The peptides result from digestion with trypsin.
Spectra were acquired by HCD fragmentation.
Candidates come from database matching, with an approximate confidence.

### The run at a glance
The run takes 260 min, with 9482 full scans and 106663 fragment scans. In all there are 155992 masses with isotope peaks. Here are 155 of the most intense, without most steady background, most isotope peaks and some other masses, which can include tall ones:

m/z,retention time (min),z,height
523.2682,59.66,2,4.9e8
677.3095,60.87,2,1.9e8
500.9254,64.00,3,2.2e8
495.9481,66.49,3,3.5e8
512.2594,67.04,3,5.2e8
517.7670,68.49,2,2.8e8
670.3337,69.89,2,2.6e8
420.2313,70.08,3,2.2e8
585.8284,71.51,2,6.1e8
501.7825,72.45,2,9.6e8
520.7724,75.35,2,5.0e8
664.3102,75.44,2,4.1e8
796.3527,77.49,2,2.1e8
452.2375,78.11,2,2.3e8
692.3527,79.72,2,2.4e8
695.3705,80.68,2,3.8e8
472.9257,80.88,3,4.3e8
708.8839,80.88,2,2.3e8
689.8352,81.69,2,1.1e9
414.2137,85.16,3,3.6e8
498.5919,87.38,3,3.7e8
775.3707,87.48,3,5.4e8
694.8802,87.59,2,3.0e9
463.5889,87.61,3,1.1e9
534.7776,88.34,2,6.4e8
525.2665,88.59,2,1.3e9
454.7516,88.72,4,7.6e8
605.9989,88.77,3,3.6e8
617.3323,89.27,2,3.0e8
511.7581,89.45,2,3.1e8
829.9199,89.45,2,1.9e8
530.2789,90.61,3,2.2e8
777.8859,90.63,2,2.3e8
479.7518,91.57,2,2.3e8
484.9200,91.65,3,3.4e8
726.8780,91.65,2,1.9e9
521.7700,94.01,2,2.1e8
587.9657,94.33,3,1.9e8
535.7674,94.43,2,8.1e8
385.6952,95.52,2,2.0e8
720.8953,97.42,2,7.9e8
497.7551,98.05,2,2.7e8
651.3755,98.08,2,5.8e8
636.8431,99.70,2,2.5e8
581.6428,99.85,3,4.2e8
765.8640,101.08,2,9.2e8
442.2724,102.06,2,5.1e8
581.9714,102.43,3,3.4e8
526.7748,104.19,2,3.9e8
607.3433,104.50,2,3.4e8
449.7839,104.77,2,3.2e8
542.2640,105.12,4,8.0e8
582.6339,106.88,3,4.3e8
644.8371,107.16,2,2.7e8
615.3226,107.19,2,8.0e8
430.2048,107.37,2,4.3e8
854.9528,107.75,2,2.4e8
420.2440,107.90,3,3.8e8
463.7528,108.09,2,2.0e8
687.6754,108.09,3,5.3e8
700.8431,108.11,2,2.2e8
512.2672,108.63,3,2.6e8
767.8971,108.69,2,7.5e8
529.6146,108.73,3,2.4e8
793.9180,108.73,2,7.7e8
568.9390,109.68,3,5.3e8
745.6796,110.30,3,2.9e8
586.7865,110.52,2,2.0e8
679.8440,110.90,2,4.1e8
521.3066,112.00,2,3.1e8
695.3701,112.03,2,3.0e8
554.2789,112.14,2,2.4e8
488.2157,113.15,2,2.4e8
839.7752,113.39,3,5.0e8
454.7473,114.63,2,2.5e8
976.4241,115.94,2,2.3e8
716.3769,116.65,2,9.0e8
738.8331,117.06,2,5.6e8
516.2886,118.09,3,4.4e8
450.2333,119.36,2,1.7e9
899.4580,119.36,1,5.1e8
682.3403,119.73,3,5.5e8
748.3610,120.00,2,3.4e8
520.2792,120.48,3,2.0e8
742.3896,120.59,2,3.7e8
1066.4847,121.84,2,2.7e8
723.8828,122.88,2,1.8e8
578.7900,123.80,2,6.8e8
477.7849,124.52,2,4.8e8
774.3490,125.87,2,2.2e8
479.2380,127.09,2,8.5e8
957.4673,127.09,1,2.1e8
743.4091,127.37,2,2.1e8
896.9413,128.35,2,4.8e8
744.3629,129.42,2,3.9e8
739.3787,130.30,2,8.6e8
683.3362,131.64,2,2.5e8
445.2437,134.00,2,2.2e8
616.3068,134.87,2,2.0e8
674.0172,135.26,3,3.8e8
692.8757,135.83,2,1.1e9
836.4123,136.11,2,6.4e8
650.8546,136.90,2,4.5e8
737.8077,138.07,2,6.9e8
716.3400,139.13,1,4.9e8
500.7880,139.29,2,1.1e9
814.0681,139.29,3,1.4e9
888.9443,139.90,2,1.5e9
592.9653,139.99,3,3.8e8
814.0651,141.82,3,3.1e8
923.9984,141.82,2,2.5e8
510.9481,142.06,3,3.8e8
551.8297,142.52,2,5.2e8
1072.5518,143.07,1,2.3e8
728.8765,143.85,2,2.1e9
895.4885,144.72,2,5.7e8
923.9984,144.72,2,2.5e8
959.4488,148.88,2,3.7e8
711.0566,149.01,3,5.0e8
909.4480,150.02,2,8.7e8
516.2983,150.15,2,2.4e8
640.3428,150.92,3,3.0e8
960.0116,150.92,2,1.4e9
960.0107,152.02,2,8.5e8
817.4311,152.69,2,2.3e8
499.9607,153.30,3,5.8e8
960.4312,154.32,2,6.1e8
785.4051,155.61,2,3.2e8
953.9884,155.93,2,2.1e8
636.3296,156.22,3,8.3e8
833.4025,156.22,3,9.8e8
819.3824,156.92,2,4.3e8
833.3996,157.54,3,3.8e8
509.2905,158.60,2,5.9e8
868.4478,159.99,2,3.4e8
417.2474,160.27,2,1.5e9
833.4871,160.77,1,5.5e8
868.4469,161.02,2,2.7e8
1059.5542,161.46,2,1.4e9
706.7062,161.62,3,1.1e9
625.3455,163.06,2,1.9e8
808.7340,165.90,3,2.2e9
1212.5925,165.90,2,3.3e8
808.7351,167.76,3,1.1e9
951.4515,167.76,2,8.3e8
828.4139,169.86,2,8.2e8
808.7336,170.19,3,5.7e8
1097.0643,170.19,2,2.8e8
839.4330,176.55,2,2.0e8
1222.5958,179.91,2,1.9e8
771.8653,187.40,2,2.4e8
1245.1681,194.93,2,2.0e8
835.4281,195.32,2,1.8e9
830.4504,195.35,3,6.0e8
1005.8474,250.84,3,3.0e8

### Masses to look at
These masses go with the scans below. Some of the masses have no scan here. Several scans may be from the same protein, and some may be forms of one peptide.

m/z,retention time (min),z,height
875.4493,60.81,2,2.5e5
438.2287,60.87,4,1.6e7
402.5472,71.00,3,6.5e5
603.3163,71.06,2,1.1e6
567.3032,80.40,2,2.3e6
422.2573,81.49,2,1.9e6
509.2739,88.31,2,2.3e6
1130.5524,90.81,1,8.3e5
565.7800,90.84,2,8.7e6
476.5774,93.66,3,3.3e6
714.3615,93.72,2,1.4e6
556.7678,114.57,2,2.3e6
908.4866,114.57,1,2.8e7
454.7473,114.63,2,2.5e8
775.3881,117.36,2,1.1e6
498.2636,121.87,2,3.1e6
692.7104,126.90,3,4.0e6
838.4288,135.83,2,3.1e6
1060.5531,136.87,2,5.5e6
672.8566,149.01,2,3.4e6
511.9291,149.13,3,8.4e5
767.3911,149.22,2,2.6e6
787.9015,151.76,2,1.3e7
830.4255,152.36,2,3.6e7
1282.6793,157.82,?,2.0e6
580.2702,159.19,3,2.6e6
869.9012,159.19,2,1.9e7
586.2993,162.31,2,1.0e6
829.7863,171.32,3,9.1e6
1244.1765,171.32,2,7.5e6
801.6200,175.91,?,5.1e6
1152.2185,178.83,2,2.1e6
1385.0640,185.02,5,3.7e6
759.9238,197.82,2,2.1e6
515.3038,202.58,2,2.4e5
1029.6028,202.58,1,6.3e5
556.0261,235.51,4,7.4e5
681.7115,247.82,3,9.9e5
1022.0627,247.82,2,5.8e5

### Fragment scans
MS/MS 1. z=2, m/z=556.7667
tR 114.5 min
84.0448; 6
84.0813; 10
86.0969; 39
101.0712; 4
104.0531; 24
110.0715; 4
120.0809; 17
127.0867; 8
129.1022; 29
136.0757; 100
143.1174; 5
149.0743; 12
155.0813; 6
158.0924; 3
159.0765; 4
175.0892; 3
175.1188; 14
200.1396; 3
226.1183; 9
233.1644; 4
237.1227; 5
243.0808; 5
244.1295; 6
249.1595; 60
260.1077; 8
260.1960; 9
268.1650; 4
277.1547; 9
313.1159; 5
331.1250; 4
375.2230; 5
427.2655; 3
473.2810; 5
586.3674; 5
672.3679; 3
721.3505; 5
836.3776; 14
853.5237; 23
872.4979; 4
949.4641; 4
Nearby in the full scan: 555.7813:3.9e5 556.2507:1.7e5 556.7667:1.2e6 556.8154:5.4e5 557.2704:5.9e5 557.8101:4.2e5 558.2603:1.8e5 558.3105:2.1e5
Ranked matches:
1) YLDGSAMDKL [0.75]
Fragment annotation:
- 84.08: imm(K-NH3)
- 86.10: imm(L/I)
- 104.05: imm(M)
- 136.08: imm(Y)
- 159.08: int SA
- 244.13: int DK
- 249.16: a2
- 260.20: y2
- 277.15: b2
- 331.13: int DGSA
- 375.22: y3
- 721.35: y7
- 836.38: y8
- 949.46: y9

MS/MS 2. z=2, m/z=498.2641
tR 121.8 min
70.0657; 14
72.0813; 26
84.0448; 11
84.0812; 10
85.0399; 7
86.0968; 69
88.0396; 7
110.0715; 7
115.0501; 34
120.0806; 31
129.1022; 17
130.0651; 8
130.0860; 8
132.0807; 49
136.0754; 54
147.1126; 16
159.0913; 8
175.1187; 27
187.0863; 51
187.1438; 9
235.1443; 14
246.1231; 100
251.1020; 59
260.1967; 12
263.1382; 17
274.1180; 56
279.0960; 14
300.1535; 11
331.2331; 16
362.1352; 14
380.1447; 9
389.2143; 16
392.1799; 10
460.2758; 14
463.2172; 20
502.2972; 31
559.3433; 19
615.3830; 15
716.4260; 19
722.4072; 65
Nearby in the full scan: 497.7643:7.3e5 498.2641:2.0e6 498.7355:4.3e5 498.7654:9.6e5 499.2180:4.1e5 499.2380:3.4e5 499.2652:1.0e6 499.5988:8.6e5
Ranked matches:
1) SWYVEALK [0.99]
Source protein: Phycocyanin subunit alpha (NIES30_02965, A0A1U7JBA1, Phormidium tenue)
Fragment annotation:
- 72.08: imm(V)
- 84.04: imm(E-H2O)
- 84.08: imm(K-NH3)
- 86.10: imm(L/I)
- 129.10: y1-H2O
- 130.09: y1-NH3
- 136.08: imm(Y)
- 147.11: y1
- 159.09: imm(W)
- 235.14: int YV-CO
- 246.12: a2
- 260.20: y2
- 263.14: int YV
- 274.12: b2
- 300.15: int VEA
- 331.23: y3
- 392.18: int YVE
- 460.28: y4
- 463.22: int YVEA
- 559.34: y5
- 722.41: y6

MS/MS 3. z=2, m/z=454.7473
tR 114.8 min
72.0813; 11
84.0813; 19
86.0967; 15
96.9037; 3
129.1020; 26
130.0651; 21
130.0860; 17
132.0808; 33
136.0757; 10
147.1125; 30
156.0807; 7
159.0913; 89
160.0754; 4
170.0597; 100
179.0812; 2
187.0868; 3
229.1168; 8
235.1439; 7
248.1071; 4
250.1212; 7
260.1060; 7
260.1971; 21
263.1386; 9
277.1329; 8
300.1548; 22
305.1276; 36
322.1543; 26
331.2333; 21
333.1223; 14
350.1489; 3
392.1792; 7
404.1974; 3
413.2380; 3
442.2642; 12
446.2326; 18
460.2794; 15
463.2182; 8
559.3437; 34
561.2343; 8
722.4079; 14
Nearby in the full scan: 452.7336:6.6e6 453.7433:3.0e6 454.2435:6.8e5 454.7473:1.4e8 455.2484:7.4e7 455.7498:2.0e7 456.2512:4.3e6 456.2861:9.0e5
Compared with scan 2, this peptide measures about 87.03 Da lighter. Shared peaks include that scan's y1, y2, y3, y4, y5 and y6.
Ranked matches:
1) WYVEALK [0.99]
Source protein: Phycocyanin subunit alpha (NIES30_02965, A0A1U7JBA1, Phormidium tenue)
Fragment annotation:
- 72.08: imm(V)
- 84.08: imm(K-NH3)
- 86.10: imm(L/I)
- 129.10: y1-H2O
- 130.09: y1-NH3
- 136.08: imm(Y)
- 147.11: y1
- 159.09: imm(W)
- 229.12: int VE
- 235.14: int YV-CO
- 260.20: y2
- 263.14: int YV
- 300.15: int VEA
- 322.15: a2
- 331.23: y3
- 350.15: b2
- 392.18: int YVE
- 413.24: int VEAL
- 442.26: y4-H2O
- 446.23: p-NH3++
- 460.28: y4
- 463.22: int YVEA
- 559.34: y5
- 722.41: y6

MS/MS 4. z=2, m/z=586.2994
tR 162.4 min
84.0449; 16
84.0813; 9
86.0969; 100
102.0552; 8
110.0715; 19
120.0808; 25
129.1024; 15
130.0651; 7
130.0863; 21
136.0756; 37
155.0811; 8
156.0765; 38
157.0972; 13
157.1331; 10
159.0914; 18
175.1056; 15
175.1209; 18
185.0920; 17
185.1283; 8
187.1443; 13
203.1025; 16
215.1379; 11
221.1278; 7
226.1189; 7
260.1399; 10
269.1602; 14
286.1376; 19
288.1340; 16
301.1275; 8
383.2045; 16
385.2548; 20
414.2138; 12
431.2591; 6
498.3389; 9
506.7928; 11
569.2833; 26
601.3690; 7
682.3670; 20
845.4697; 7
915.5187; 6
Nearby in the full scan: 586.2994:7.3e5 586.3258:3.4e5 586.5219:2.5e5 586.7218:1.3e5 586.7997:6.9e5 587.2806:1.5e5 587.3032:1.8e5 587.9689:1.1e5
Ranked matches:
1) TTTWIWNLH [0.99]
Fragment annotation:
- 86.10: imm(L/I)
- 110.07: imm(H)
- 156.08: y1
- 159.09: imm(W)
- 175.11: a2
- 185.09: b2-H2O
- 203.10: b2
- 260.14: int TW-CO
- 269.16: y2
- 286.14: b3-H2O
- 288.13: int TW
- 301.13: int WN
- 383.20: y3
- 414.21: int IWN
- 569.28: y4
- 682.37: y5

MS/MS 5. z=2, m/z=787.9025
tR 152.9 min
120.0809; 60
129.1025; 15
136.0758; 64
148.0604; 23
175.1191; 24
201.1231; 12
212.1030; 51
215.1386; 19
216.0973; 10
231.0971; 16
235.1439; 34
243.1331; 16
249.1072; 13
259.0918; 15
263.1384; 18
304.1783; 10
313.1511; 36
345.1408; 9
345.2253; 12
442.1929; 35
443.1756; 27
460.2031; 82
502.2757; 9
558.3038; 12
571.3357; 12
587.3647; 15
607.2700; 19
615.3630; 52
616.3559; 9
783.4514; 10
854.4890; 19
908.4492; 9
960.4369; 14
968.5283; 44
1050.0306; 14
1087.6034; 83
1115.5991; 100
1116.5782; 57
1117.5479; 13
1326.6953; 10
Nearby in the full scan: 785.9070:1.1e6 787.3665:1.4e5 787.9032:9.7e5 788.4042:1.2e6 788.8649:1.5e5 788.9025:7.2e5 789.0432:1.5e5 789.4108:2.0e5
Ranked matches:
1) RFPTLPAANFPNTE [0.99]
Source protein: Phycobiliprotein ApcE (Osc7112_1820, K9VFL6, Phormidium nigroviride)
Fragment annotation:
- 120.08: imm(F)
- 148.06: y1
- 212.10: int PN
- 215.14: int TL
- 216.10: int NT
- 231.10: y2-H2O
- 249.11: y2
- 304.18: b2
- 313.15: int PNT
- 345.14: y3-H2O
- 442.19: y4-H2O
- 443.18: y4-NH3
- 460.20: y4
- 502.28: b4
- 558.30: b10++
- 587.36: a5
- 607.27: y5
- 615.36: b5
- 783.45: b7
- 854.49: b8
- 960.44: y9
- 968.53: b9
- 1087.60: a10
- 1115.60: b10
- 1326.70: b12

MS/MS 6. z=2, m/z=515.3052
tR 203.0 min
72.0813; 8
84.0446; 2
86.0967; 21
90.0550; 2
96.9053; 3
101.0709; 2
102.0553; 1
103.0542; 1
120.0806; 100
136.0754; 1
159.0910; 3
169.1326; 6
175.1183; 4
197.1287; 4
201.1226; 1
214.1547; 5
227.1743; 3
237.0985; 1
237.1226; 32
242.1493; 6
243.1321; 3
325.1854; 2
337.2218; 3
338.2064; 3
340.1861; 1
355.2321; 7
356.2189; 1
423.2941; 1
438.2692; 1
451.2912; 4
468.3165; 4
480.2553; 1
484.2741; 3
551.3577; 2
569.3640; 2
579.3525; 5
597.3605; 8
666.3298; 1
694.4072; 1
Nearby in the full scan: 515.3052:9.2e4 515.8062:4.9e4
Ranked matches:
1) QILIEPVFA [0.99]
Fragment annotation:
- 72.08: imm(V)
- 84.04: imm(E-H2O)
- 86.10: imm(L/I)
- 90.06: y1
- 101.07: a1
- 102.06: imm(E)
- 120.08: imm(F)
- 169.13: int PV-CO
- 197.13: int PV
- 214.15: a2
- 227.17: int IL
- 237.12: y2
- 242.15: b2
- 243.13: int IE
- 337.22: b3-H2O
- 338.21: b3-NH3
- 340.19: int IEP
- 355.23: b3
- 356.22: int LIE
- 451.29: b4-NH3
- 468.32: b4
- 569.36: a5
- 579.35: b5-H2O
- 597.36: b5
- 694.41: b6

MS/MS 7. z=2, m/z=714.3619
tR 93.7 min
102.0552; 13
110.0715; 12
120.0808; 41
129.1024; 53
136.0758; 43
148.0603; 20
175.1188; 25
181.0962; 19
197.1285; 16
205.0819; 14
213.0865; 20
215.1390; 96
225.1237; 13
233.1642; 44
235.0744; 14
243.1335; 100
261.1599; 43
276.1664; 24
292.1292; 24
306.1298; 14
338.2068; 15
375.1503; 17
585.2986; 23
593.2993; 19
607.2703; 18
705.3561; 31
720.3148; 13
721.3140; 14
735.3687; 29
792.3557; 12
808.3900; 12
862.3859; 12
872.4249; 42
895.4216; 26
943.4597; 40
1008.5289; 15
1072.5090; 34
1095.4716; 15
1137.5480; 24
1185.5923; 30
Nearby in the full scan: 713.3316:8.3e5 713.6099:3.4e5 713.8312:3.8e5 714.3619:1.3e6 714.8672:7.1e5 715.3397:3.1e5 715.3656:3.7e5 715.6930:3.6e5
Ranked matches:
1) EILEAHKGPFTGE [0.99]
Fragment annotation:
- 102.06: a1
- 110.07: imm(H)
- 120.08: imm(F)
- 148.06: y1
- 205.08: y2
- 215.14: a2
- 225.12: b2-H2O
- 243.13: b2
- 306.13: y3
- 338.21: b3-H2O
- 593.30: y11++
- 607.27: y6
- 705.36: p-H2O++
- 735.37: y7
- 872.42: y8
- 943.46: y9
- 1072.51: y10
- 1185.59: y11

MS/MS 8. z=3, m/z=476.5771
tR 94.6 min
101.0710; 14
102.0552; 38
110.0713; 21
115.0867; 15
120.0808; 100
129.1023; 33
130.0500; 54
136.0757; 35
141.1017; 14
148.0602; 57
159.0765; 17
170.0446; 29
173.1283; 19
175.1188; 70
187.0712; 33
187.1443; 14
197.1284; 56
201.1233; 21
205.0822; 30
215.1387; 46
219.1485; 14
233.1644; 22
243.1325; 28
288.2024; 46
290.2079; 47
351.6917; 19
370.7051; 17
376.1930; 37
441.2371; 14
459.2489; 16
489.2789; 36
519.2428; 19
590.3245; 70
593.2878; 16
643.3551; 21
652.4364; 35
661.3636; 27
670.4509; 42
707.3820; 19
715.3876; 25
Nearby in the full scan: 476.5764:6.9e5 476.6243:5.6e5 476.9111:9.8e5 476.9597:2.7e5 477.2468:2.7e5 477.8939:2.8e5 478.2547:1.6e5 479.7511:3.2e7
Ranked matches:
1) EILEAHKGPFTGE [0.40]
Fragment annotation:
- 102.06: a1
- 110.07: imm(H)
- 120.08: imm(F)
- 130.05: y1-H2O
- 148.06: y1
- 187.07: y2-H2O
- 205.08: y2
- 215.14: a2
- 243.13: b2
- 593.29: y11++

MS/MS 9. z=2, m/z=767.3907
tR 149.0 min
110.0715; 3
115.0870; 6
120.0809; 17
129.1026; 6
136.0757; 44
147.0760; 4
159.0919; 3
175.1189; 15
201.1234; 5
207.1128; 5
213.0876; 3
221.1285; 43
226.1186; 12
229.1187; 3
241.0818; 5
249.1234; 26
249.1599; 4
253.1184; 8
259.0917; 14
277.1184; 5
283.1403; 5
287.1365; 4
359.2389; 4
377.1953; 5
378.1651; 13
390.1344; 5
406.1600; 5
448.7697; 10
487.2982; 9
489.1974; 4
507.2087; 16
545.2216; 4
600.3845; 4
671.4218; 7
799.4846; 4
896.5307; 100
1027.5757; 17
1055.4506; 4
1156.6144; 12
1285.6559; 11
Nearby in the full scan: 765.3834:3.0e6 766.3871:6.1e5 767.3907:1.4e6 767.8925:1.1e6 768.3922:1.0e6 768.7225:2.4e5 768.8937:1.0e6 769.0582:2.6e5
Ranked matches:
1) TFEEMPQAIQALR [0.99]
Fragment annotation:
- 120.08: imm(F)
- 175.12: y1
- 221.13: a2
- 226.12: int PQ
- 241.08: int EE-H2O
- 249.12: b2
- 259.09: int EE
- 277.12: int FE
- 359.24: y3
- 378.17: b3
- 390.13: int EEM
- 406.16: int FEE
- 448.77: y8++
- 487.30: y4
- 489.20: b4-H2O
- 507.21: b4
- 600.38: y5
- 671.42: y6
- 799.48: y7
- 896.53: y8
- 1027.58: y9
- 1156.61: y10
- 1285.66: y11

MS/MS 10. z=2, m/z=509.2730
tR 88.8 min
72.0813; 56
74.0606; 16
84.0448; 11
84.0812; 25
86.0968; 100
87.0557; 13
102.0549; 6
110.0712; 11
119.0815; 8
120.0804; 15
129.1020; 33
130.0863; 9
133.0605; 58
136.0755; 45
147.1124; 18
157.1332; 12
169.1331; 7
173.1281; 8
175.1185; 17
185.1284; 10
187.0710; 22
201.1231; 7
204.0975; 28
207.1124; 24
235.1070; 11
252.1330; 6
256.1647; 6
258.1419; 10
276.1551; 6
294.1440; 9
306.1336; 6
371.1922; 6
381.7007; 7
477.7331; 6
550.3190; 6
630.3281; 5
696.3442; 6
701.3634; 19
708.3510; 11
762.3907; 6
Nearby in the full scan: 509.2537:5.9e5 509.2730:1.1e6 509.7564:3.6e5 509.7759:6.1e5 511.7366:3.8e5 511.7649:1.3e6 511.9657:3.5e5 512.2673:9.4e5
Ranked matches:
1) MKDAAIAIAN [0.80]
Fragment annotation:
- 84.08: imm(K-NH3)
- 86.10: imm(L/I)
- 87.06: imm(N)
- 133.06: y1
- 187.07: y2-NH3
- 204.10: y2
- 256.16: int AAI
- 371.19: y4-NH3
- 630.33: b6
- 701.36: b7

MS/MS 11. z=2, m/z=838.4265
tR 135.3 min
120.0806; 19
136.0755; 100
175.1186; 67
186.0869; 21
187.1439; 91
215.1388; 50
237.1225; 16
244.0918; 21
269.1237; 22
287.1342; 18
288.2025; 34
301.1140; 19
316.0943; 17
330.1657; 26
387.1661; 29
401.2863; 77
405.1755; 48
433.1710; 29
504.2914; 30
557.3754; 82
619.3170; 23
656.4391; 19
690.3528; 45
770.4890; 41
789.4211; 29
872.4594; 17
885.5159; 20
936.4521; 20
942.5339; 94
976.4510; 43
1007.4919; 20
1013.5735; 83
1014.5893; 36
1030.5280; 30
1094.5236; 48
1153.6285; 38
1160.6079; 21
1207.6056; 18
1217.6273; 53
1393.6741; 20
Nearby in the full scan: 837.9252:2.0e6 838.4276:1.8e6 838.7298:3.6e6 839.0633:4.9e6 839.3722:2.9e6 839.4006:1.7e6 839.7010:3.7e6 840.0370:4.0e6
Ranked matches:
1) TLDQGM[Oxidation]AGDNVGVLLR via the M+1 peak [0.75]
2) TLDEGM[Oxidation]AGDNVGVLLR [0.15]
The fragments do not clearly separate these candidates.
Fragment annotation for the first candidate:
- 175.12: y1
- 186.09: int QG
- 187.14: a2
- 215.14: b2
- 244.09: int DQ
- 288.20: y2
- 301.11: int DQG
- 330.17: b3
- 401.29: y3
- 557.38: y5
- 656.44: y6
- 770.49: y7
- 885.52: y8
- 942.53: y9
- 1013.57: y10
- 1153.63: y12-CH4SO
- 1160.61: y11
- 1217.63: y12

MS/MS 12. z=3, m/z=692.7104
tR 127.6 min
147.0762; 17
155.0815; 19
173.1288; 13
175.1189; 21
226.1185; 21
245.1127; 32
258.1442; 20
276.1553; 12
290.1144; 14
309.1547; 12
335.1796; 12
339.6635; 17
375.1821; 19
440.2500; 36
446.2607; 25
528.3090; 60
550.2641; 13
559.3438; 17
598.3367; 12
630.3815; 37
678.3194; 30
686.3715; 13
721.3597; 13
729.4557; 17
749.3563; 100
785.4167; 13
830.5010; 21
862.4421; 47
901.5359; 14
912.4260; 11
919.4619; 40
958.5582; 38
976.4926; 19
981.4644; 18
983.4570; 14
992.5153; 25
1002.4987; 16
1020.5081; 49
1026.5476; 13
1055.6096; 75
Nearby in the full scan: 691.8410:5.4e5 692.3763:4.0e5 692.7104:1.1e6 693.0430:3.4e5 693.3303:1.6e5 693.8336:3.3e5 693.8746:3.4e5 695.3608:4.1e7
Ranked matches:
1) RETYQALGTPGSSVAVAIQK [0.85]
Fragment annotation:
- 258.14: y2-NH3
- 339.66: b5++
- 375.18: b6++
- 550.26: b4
- 678.32: b5
- 721.36: a6
- 749.36: b6
- 862.44: b7
- 919.46: b8
- 992.52: a9
- 1002.50: b9-H2O
- 1020.51: b9

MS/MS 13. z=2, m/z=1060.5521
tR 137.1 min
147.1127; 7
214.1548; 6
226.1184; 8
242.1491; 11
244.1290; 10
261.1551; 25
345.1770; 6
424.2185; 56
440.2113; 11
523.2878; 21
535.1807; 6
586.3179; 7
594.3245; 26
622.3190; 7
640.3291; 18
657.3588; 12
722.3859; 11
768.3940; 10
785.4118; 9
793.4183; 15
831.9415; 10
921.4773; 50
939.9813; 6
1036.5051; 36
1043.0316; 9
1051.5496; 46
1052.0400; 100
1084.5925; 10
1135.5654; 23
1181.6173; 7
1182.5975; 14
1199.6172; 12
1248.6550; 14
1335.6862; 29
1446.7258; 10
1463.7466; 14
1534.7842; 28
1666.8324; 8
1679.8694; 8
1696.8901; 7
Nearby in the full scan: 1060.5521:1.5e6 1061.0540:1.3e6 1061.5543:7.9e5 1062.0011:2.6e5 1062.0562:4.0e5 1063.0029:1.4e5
Ranked matches:
1) SLSANAQR[Methyl]LTE[Methyl]GAAQAVYNK [0.35]
Fragment annotation:
- 147.11: y1
- 244.13: y2-NH3
- 261.16: y2
- 424.22: y3
- 523.29: y4
- 594.32: y5
- 722.39: y6
- 793.42: y7
- 921.48: y9
- 1051.55: p-H2O++
- 1052.04: p-NH3++
- 1181.62: b11-H2O
- 1679.87: b17-NH3
- 1696.89: b17

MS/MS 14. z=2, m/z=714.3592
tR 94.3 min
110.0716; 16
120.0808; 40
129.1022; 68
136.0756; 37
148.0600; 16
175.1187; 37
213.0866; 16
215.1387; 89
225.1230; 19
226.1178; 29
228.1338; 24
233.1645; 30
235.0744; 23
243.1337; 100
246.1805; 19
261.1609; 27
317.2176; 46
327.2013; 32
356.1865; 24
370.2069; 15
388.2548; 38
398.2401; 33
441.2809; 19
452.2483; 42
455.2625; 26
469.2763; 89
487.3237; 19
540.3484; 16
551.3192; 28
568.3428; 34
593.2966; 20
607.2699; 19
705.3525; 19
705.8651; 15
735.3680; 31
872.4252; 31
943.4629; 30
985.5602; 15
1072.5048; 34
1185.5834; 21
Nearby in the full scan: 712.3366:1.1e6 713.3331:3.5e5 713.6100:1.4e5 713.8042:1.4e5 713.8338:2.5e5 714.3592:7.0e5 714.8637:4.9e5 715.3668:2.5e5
The same precursor as scan 7. Recurring here: that scan's y1, y6, y7, y8, y9, y10, y11 and y11++.
Ranked matches:
1) EILEAHKGPFTGE [0.99]
Fragment annotation:
- 110.07: imm(H)
- 120.08: imm(F)
- 148.06: y1
- 215.14: a2
- 225.12: b2-H2O
- 243.13: b2
- 593.30: y11++
- 607.27: y6
- 705.35: p-H2O++
- 735.37: y7
- 872.43: y8
- 943.46: y9
- 1072.50: y10
- 1185.58: y11

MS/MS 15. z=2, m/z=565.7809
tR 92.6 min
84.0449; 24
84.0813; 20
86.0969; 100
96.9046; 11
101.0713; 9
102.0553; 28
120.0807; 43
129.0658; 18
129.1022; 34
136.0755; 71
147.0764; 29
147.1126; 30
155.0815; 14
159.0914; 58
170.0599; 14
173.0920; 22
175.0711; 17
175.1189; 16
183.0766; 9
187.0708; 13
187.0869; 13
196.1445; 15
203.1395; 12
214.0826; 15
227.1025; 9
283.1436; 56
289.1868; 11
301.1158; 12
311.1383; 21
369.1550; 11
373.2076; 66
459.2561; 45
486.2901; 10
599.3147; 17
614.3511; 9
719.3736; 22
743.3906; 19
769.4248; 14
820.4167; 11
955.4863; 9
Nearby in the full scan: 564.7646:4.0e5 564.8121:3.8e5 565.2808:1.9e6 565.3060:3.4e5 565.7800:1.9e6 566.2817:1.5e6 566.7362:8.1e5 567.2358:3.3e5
Ranked matches:
1) FYTPYPNTK [0.98]
Fragment annotation:
- 84.08: imm(K-NH3)
- 120.08: imm(F)
- 129.10: y1-H2O
- 136.08: imm(Y)
- 147.11: y1
- 283.14: a2
- 311.14: b2
- 459.26: y4
- 719.37: y6
- 820.42: y7

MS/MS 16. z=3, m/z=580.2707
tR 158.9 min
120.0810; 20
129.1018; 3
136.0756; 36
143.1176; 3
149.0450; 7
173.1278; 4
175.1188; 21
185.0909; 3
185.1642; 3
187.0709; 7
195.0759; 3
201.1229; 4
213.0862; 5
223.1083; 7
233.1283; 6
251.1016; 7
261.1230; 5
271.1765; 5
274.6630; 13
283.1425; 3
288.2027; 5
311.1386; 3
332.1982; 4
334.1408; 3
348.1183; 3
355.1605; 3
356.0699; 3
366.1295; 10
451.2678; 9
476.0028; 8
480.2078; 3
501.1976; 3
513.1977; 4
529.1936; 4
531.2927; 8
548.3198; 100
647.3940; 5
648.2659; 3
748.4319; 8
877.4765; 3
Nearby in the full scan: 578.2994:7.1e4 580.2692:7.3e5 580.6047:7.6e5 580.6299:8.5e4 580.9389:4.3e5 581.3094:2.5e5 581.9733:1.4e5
Ranked matches:
1) YSDYFGEETVPYLR [0.99]
Source protein: Phycobiliprotein ApcE (Osc7112_1820, K9VFL6, Phormidium nigroviride)
Fragment annotation:
- 120.08: imm(F)
- 136.08: imm(Y)
- 173.13: int TV-CO
- 175.12: y1
- 187.07: int GE
- 201.12: int TV
- 223.11: a2
- 233.13: int PY-CO
- 251.10: b2
- 261.12: int PY
- 271.18: y2-NH3
- 274.66: y4++
- 283.14: int YF-CO
- 288.20: y2
- 311.14: int YF
- 334.14: int FGE
- 348.12: b3-H2O
- 366.13: b3
- 451.27: y3
- 501.20: a4
- 513.20: int SDYF
- 529.19: b4
- 531.29: y4-NH3
- 548.32: y4
- 647.39: y5
- 748.43: y6
- 877.48: y7

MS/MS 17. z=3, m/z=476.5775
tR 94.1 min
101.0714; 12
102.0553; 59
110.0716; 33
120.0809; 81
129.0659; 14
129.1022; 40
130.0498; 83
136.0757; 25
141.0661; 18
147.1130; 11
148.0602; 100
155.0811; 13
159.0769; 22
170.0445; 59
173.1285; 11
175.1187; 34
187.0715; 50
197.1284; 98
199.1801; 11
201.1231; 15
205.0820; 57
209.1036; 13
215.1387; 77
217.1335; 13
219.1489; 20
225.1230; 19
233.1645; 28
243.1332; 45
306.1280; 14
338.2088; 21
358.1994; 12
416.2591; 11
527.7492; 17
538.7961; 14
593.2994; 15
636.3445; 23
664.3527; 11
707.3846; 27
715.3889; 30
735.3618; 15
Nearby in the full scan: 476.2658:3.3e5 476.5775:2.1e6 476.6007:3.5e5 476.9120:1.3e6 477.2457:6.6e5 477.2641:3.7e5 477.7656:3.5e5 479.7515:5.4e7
Same neutral mass as scan 7, in a different charge state and at about the same time. The peaks in common include that scan's b2, y1, y2, y3, y7 and y11++.
Ranked matches:
1) EILEAHKGPFTGE [0.85]
Fragment annotation:
- 102.06: a1
- 110.07: imm(H)
- 120.08: imm(F)
- 130.05: y1-H2O
- 141.07: int TG-H2O
- 148.06: y1
- 155.08: int GP
- 159.08: int TG
- 187.07: y2-H2O
- 205.08: y2
- 209.10: int AH
- 215.14: a2
- 225.12: b2-H2O
- 243.13: b2
- 306.13: y3
- 338.21: b3-H2O
- 527.75: y10-H2O++
- 593.30: y11++
- 735.36: y7

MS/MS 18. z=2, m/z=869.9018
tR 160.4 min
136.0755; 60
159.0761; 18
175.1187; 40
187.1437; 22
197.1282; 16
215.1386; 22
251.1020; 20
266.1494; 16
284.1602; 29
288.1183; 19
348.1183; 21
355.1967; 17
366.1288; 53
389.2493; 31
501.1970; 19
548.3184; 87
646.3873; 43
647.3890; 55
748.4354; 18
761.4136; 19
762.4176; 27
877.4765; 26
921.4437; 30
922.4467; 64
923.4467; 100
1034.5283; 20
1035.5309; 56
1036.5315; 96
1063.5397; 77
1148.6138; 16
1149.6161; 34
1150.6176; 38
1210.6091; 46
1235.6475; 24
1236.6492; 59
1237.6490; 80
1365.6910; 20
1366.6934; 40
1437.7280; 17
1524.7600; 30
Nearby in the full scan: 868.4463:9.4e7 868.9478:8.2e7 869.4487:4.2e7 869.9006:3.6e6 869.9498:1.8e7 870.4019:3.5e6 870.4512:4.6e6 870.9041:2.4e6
Same neutral mass as scan 16, at another charge. The peaks in common include scan 16's b2, b3, y1, y4, y5, y6 and y7.
Ranked matches:
1) YSDYFGEETVPYLR [0.99]
Source protein: Phycobiliprotein ApcE (Osc7112_1820, K9VFL6, Phormidium nigroviride)
Fragment annotation:
- 136.08: imm(Y)
- 175.12: y1
- 251.10: b2
- 348.12: b3-H2O
- 366.13: b3
- 548.32: y4
- 647.39: y5
- 748.44: y6
- 877.48: y7
- 1063.54: y9
- 1210.61: y10

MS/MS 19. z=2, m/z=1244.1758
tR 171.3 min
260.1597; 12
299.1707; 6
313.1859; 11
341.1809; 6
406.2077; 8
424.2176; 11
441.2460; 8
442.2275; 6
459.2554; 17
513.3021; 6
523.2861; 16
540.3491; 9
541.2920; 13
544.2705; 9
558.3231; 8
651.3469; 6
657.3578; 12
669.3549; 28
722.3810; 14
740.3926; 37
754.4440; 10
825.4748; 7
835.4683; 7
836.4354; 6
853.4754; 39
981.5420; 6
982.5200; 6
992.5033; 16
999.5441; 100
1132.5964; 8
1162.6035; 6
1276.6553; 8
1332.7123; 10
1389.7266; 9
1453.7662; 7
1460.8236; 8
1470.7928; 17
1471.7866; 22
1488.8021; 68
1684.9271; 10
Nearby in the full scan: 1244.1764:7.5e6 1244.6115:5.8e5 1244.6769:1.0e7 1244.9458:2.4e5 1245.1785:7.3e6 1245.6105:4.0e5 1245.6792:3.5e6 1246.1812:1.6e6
Ranked matches:
1) VLNGLKETYNSLGVPVGSTVQAIQ [0.90]
Fragment annotation:
- 260.16: y2
- 299.17: int VQA
- 313.19: y3-H2O
- 341.18: int PVGS
- 441.25: y4-H2O
- 442.23: y4-NH3
- 459.26: y4
- 541.29: y5-NH3
- 558.32: y5
- 754.44: b7
- 981.54: y10-H2O
- 982.52: y10-NH3
- 999.54: y10
- 1132.60: b10
- 1332.71: b12
- 1389.73: b13
- 1470.79: b14-H2O
- 1471.79: b14-NH3
- 1488.80: b14
- 1684.93: b16

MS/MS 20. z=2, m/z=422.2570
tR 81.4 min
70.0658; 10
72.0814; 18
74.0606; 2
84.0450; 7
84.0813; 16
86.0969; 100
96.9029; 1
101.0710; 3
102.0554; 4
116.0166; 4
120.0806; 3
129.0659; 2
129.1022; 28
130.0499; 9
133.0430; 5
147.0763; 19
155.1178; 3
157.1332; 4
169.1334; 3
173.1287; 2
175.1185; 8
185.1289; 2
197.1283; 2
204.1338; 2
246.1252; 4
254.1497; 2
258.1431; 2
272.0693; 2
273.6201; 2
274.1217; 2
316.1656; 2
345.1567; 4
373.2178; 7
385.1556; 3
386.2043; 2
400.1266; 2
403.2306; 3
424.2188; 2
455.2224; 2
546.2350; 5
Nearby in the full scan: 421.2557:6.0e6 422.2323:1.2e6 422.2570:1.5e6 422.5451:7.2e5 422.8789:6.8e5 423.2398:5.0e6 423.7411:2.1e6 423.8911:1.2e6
Ranked matches: unassigned

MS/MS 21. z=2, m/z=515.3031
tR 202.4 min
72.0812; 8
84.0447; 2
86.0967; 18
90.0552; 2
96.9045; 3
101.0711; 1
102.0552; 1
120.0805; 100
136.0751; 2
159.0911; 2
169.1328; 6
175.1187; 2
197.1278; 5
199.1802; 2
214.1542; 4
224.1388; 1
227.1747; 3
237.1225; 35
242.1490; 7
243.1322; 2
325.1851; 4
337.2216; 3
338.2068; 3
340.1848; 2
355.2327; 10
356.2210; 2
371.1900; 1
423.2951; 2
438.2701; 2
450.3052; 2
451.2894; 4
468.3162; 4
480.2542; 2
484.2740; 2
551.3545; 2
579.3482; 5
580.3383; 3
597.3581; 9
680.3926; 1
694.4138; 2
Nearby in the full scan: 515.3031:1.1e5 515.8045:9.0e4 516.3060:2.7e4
The same precursor as scan 6. The peaks in common include scan 6's b2, b3, b4, b5, b6, y1 and y2.
Ranked matches:
1) QILIEPVFA [0.99]
Fragment annotation:
- 72.08: imm(V)
- 84.04: imm(E-H2O)
- 86.10: imm(L/I)
- 90.06: y1
- 101.07: a1
- 102.06: imm(E)
- 120.08: imm(F)
- 169.13: int PV-CO
- 197.13: int PV
- 199.18: int IL-CO
- 214.15: a2
- 224.14: b2-H2O
- 227.17: int IL
- 237.12: y2
- 242.15: b2
- 243.13: int IE
- 337.22: b3-H2O
- 338.21: b3-NH3
- 340.18: int IEP
- 355.23: b3
- 450.31: b4-H2O
- 451.29: b4-NH3
- 468.32: b4
- 579.35: b5-H2O
- 597.36: b5
- 694.41: b6

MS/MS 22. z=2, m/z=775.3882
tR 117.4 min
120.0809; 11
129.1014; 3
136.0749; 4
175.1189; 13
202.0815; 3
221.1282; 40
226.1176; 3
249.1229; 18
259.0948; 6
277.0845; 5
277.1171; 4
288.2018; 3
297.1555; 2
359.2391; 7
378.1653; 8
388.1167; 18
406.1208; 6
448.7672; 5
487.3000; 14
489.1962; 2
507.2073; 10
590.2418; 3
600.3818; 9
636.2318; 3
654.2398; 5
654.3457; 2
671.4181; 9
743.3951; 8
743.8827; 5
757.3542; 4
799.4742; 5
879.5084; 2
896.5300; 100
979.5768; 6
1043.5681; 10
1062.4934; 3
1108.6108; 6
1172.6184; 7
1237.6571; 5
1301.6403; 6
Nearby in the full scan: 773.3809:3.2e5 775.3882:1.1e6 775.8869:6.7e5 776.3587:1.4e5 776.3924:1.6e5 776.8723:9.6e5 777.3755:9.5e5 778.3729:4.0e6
Relative to scan 9, this peptide measures about 15.99 Da heavier. Recurring here: scan 9's y1, y3, y4, y5, y6, y7, y8 and y8++. Shifted by that mass: scan 9's y9 to 1043.57, y10 to 1172.62, y11 to 1301.64.
Ranked matches:
1) TFEEM[Oxidation]PQAIQALR [0.99]
Fragment annotation:
- 120.08: imm(F)
- 175.12: y1
- 221.13: a2
- 226.12: int PQ
- 249.12: b2
- 277.08: int EM[Oxidation]
- 277.12: int FE
- 288.20: y2
- 297.16: int PQA
- 359.24: y3
- 378.17: b3
- 448.77: y8++
- 487.30: y4
- 489.20: b4-H2O
- 507.21: b4
- 590.24: b5-CH4SO
- 600.38: y5
- 636.23: b5-H2O
- 654.24: b5
- 671.42: y6
- 799.47: y7
- 879.51: y8-NH3
- 896.53: y8
- 1043.57: y9
- 1108.61: y10-CH4SO
- 1172.62: y10
- 1237.66: y11-CH4SO
- 1301.64: y11

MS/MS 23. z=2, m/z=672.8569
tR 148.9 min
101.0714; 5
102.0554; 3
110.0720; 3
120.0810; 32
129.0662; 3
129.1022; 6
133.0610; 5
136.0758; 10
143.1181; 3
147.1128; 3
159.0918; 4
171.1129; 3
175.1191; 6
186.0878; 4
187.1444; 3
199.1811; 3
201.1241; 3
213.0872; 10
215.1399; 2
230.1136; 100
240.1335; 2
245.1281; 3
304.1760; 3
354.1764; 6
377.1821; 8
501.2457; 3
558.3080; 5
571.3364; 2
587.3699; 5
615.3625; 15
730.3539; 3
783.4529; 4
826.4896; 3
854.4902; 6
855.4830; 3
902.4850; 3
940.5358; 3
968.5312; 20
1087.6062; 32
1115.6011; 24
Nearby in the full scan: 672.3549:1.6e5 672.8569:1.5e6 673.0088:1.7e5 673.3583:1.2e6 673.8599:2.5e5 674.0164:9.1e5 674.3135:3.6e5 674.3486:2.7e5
Against scan 5, this peptide measures about 230.09 Da lighter. The peaks in common include scan 5's b2, b5, b7, b8, b9, b10 and b10++. Moved by the same mass: that scan's y4 to 230.11 (y2 here), y5 to 377.18 (y3 here), y9 to 730.35 (y7 here).
Ranked matches:
1) RFPTLPAANFPN [0.99]
Source protein: Phycobiliprotein ApcE (Osc7112_1820, K9VFL6, Phormidium nigroviride)
Fragment annotation:
- 120.08: imm(F)
- 133.06: y1
- 186.09: int AN
- 187.14: int TL-CO
- 213.09: y2-NH3
- 215.14: int TL
- 230.11: y2
- 240.13: int PAA
- 245.13: int FP
- 304.18: b2
- 354.18: int PAAN
- 377.18: y3
- 501.25: int PAANF
- 558.31: b10++
- 587.37: a5
- 615.36: b5
- 730.35: y7
- 783.45: b7
- 826.49: a8
- 854.49: b8
- 940.54: a9
- 968.53: b9
- 1087.61: a10
- 1115.60: b10

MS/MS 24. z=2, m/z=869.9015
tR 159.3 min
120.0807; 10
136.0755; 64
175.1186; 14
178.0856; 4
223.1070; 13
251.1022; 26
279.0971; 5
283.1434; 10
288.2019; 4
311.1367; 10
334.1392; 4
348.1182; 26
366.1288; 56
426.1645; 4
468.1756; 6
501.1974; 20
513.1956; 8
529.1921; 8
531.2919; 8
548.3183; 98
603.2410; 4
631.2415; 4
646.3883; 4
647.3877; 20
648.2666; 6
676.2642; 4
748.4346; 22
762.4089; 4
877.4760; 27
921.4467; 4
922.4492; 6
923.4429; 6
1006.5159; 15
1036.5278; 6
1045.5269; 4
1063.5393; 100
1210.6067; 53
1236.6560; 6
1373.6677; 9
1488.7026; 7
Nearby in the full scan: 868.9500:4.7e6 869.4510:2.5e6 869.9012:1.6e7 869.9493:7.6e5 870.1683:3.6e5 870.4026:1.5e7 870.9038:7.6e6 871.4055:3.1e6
Same precursor as scan 18. Shared peaks include scan 18's b3, y1, y4, y5, y6, y7, y9 and y10.
Ranked matches:
1) YSDYFGEETVPYLR [0.99]
Source protein: Phycobiliprotein ApcE (Osc7112_1820, K9VFL6, Phormidium nigroviride)
Fragment annotation:
- 120.08: imm(F)
- 136.08: imm(Y)
- 175.12: y1
- 223.11: a2
- 251.10: b2
- 279.10: int DY
- 283.14: int YF-CO
- 288.20: y2
- 311.14: int YF
- 334.14: int FGE
- 348.12: b3-H2O
- 366.13: b3
- 426.16: int DYF
- 501.20: a4
- 513.20: int SDYF
- 529.19: b4
- 531.29: y4-NH3
- 548.32: y4
- 647.39: y5
- 648.27: a5
- 676.26: b5
- 748.43: y6
- 877.48: y7
- 1006.52: y8
- 1045.53: y9-H2O
- 1063.54: y9
- 1210.61: y10
- 1373.67: y11
- 1488.70: y12

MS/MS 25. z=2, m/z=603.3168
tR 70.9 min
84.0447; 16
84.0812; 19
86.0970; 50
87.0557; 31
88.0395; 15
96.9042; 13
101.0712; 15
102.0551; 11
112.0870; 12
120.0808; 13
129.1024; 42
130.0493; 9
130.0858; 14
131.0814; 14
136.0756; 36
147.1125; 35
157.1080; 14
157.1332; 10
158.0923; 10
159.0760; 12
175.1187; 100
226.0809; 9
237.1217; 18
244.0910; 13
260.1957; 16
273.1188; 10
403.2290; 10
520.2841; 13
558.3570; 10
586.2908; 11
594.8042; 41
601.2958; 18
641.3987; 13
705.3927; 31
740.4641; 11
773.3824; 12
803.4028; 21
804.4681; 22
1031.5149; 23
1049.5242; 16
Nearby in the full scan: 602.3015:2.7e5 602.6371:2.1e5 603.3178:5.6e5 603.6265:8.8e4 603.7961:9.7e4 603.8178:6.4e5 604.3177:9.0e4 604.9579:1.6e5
Ranked matches:
1) RYLSPGELDR [0.99]
Fragment annotation:
- 84.04: imm(E-H2O)
- 86.10: imm(L/I)
- 88.04: imm(D)
- 102.06: imm(E)
- 112.09: imm(R-NH3)
- 136.08: imm(Y)
- 157.11: y1-H2O
- 158.09: y1-NH3
- 175.12: y1
- 273.12: y2-NH3
- 403.23: y3
- 520.28: b4
- 594.80: p-NH3++
- 773.38: y7
- 803.40: b7
- 1031.51: b9
- 1049.52: y9

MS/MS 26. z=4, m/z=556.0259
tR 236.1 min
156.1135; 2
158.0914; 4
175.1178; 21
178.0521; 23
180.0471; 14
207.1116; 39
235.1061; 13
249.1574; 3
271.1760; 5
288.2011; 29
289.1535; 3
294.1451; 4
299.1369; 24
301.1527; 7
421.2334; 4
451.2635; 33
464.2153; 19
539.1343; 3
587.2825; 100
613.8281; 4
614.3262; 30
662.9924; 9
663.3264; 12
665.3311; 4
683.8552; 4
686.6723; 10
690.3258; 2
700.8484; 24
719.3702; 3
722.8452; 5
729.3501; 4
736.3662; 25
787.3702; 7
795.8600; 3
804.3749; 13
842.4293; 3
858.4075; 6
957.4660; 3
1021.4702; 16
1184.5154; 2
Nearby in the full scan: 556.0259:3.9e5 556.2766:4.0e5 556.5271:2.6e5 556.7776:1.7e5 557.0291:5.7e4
Ranked matches:
1) IM[Oxidation]IGTYALSAGYYDAYYLR via the M+1 peak [0.60]
Fragment annotation:
- 158.09: y1-NH3
- 175.12: y1
- 271.18: y2-NH3
- 288.20: y2
- 451.26: y3
- 614.33: y4

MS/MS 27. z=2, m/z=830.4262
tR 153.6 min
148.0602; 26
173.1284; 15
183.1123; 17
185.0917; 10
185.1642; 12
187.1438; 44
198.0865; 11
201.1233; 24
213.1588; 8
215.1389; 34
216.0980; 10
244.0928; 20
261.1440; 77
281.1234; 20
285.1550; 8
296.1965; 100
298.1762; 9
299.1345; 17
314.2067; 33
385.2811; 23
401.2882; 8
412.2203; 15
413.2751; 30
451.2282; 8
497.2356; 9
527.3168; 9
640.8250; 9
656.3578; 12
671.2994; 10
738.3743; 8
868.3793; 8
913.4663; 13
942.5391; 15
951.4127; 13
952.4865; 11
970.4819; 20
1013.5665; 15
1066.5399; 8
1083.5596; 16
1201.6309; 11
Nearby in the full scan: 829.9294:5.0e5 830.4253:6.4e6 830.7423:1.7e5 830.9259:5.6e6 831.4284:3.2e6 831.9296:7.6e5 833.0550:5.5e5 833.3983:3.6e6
Ranked matches:
1) TLDEGMAGDNVGVLLR [0.70]
2) TLDQGMAGDNVGVLLR via the M+1 peak [0.20]
The fragments do not clearly separate these candidates.
Fragment annotation for the first candidate:
- 187.14: a2
- 215.14: b2
- 401.29: y3
- 942.54: y9
- 1013.57: y10
- 1201.63: y12

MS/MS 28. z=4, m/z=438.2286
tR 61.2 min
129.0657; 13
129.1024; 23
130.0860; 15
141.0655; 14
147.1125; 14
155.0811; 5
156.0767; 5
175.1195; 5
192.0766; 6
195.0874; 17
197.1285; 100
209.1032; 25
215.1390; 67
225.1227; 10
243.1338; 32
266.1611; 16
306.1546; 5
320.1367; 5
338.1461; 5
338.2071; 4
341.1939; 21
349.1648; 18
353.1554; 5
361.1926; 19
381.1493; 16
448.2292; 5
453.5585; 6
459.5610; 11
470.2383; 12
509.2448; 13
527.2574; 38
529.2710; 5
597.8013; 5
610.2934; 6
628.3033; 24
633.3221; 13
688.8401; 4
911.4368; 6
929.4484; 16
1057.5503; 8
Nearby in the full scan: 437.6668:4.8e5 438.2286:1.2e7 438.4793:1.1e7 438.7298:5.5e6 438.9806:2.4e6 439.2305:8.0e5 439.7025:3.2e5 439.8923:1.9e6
Compared with scan 17, the neutral mass is about 322.17 Da heavier. Shared peaks include scan 17's b2. Moved by the same mass: that scan's y1 to 470.24 (y4 here), y2 to 527.26 (y5 here), y3 to 628.30 (y6 here), y7 to 1057.55 (y10 here).
Ranked matches:
1) EILEAHKGPFTGEGHK [0.99]
Fragment annotation:
- 129.10: y1-H2O
- 130.09: y1-NH3
- 147.11: y1
- 155.08: int GP
- 195.09: int GH
- 209.10: int AH
- 215.14: a2
- 225.12: b2-H2O
- 243.13: b2
- 266.16: y2-H2O
- 320.14: int EAH-H2O
- 338.15: int EAH
- 338.21: b3-H2O
- 341.19: y3
- 381.15: int GEGH
- 470.24: y4
- 509.24: y5-H2O
- 527.26: y5
- 529.27: y10++
- 597.80: y11++
- 610.29: y6-H2O
- 628.30: y6
- 633.32: y12++
- 688.84: y13-H2O++
- 911.44: y9-H2O
- 929.45: y9
- 1057.55: y10

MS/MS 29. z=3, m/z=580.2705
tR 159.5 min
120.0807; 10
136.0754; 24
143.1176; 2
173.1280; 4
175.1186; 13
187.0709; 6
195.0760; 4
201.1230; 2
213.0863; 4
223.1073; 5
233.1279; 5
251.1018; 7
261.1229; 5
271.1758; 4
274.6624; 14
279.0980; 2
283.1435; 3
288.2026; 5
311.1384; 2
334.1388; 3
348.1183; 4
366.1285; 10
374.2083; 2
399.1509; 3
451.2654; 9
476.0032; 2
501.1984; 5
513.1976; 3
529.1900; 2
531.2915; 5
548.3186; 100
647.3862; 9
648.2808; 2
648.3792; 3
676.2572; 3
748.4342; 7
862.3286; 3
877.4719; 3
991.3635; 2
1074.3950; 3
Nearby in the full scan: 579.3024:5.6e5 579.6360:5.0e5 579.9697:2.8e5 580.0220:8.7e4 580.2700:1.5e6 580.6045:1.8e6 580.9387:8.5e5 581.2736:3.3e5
Same precursor as scan 16. Recurring here: scan 16's y1, y2, y3, y4, y4++, y5, y6 and y7.
Ranked matches:
1) YSDYFGEETVPYLR [0.99]
Source protein: Phycobiliprotein ApcE (Osc7112_1820, K9VFL6, Phormidium nigroviride)
Fragment annotation:
- 120.08: imm(F)
- 136.08: imm(Y)
- 173.13: int TV-CO
- 175.12: y1
- 187.07: int GE
- 201.12: int TV
- 223.11: a2
- 233.13: int PY-CO
- 251.10: b2
- 261.12: int PY
- 271.18: y2-NH3
- 274.66: y4++
- 279.10: int DY
- 283.14: int YF-CO
- 288.20: y2
- 311.14: int YF
- 334.14: int FGE
- 348.12: b3-H2O
- 366.13: b3
- 374.21: int PYL
- 451.27: y3
- 501.20: a4
- 513.20: int SDYF
- 529.19: b4
- 531.29: y4-NH3
- 548.32: y4
- 647.39: y5
- 676.26: b5
- 748.43: y6
- 862.33: b7
- 877.47: y7
- 991.36: b8
- 1074.40: b9-H2O

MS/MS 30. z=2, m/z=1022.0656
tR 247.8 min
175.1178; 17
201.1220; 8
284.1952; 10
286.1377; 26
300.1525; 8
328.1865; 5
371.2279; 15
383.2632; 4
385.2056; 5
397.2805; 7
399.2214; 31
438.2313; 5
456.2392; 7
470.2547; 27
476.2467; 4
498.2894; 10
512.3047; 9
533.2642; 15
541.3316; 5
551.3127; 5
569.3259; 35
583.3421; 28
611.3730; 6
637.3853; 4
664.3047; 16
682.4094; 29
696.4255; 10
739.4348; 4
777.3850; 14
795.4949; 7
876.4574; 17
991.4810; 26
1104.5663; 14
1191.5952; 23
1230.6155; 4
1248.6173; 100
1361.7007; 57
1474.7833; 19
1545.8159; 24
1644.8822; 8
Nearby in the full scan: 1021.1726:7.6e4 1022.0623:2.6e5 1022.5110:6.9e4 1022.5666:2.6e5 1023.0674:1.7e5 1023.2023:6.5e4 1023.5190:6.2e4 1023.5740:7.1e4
Ranked matches:
1) VADIVAILGSIDVIMGSVDR [0.99]
Fragment annotation:
- 175.12: y1
- 201.12: int SI
- 284.20: int IVA
- 286.14: b3
- 300.15: int ADI
- 328.19: int DIV
- 371.23: a4
- 397.28: int IVAI
- 399.22: b4
- 476.25: y4
- 498.29: b5
- 533.26: y5
- 541.33: a6
- 551.31: b6-H2O
- 569.33: b6
- 664.30: y6
- 682.41: b7
- 777.39: y7
- 795.49: b8
- 876.46: y8
- 991.48: y9
- 1104.57: y10
- 1191.60: y11
- 1230.62: y12-H2O
- 1248.62: y12
- 1361.70: y13
- 1474.78: y14
- 1545.82: y15
- 1644.88: y16

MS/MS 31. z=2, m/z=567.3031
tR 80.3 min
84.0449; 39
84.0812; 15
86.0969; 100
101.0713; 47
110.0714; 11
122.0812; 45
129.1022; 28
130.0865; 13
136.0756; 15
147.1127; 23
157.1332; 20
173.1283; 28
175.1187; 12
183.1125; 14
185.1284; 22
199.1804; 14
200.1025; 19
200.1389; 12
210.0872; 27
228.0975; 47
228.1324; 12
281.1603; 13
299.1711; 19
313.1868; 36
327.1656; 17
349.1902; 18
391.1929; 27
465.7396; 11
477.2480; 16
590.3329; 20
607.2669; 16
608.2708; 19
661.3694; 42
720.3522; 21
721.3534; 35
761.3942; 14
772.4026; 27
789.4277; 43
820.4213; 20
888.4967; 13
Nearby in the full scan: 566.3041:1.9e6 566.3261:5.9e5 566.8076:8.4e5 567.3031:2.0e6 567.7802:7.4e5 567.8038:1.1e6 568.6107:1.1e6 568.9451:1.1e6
Ranked matches:
1) GSTVQAIQAMK [0.99]
Fragment annotation:
- 84.04: imm(Q-NH3)
- 84.08: imm(K-NH3)
- 86.10: imm(L/I)
- 101.07: imm(Q)
- 129.10: y1-H2O
- 130.09: y1-NH3
- 147.11: y1
- 228.10: b3-H2O
- 299.17: int VQA
- 313.19: int QAI
- 327.17: b4-H2O
- 349.19: y3
- 477.25: y4
- 590.33: y5
- 661.37: y6
- 772.40: y7-NH3
- 789.43: y7
- 888.50: y8

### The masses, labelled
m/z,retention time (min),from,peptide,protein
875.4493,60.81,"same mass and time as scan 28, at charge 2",EILEAHKGPFTGEGHK,-
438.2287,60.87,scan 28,EILEAHKGPFTGEGHK,-
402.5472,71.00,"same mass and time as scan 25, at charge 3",RYLSPGELDR,-
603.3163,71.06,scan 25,RYLSPGELDR,-
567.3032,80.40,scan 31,GSTVQAIQAMK,-
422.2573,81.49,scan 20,unknown,-
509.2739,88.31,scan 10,MKDAAIAIAN (uncertain),-
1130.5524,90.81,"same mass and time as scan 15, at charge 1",FYTPYPNTK,-
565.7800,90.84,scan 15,FYTPYPNTK,-
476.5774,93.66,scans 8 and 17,EILEAHKGPFTGE,-
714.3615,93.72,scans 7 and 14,EILEAHKGPFTGE,-
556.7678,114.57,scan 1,YLDGSAMDKL (uncertain),-
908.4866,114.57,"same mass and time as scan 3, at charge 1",WYVEALK,Phycocyanin subunit alpha (A0A1U7JBA1)
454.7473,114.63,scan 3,WYVEALK,Phycocyanin subunit alpha (A0A1U7JBA1)
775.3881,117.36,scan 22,TFEEM[Oxidation]PQAIQALR,-
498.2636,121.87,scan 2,SWYVEALK,Phycocyanin subunit alpha (A0A1U7JBA1)
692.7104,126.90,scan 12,RETYQALGTPGSSVAVAIQK,-
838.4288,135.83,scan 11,TLDQGM[Oxidation]AGDNVGVLLR via the M+1 peak (uncertain),-
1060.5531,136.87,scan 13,SLSANAQR[Methyl]LTE[Methyl]GAAQAVYNK (only a guess),-
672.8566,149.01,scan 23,RFPTLPAANFPN,Phycobiliprotein ApcE (K9VFL6)
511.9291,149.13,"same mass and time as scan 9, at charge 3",TFEEMPQAIQALR,-
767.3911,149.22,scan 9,TFEEMPQAIQALR,-
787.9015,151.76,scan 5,RFPTLPAANFPNTE,Phycobiliprotein ApcE (K9VFL6)
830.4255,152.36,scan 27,TLDEGMAGDNVGVLLR (uncertain),-
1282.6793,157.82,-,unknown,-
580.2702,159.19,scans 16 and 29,YSDYFGEETVPYLR,Phycobiliprotein ApcE (K9VFL6)
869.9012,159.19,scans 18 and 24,YSDYFGEETVPYLR,Phycobiliprotein ApcE (K9VFL6)
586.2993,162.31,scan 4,TTTWIWNLH,-
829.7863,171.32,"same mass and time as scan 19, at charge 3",VLNGLKETYNSLGVPVGSTVQAIQ,-
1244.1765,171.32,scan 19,VLNGLKETYNSLGVPVGSTVQAIQ,-
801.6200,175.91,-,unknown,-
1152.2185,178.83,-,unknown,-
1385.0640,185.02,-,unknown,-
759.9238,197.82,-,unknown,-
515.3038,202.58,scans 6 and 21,QILIEPVFA,-
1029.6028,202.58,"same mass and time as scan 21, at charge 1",QILIEPVFA,-
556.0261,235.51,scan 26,IM[Oxidation]IGTYALSAGYYDAYYLR via the M+1 peak (uncertain),-
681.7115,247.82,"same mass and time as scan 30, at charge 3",VADIVAILGSIDVIMGSVDR,-
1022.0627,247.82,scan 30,VADIVAILGSIDVIMGSVDR,-

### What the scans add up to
- Scans 2 and 3: 2 peptides of Phycocyanin subunit alpha (NIES30_02965, A0A1U7JBA1, Phormidium tenue). These scans cover residues 127-134 of its 162 residues.
- Scans 5, 16, 18, 23, 24 and 29: 3 peptides of Phycobiliprotein ApcE (Osc7112_1820, K9VFL6, Phormidium nigroviride). These scans cover residues 405-418 and 884-897 of its 924 residues.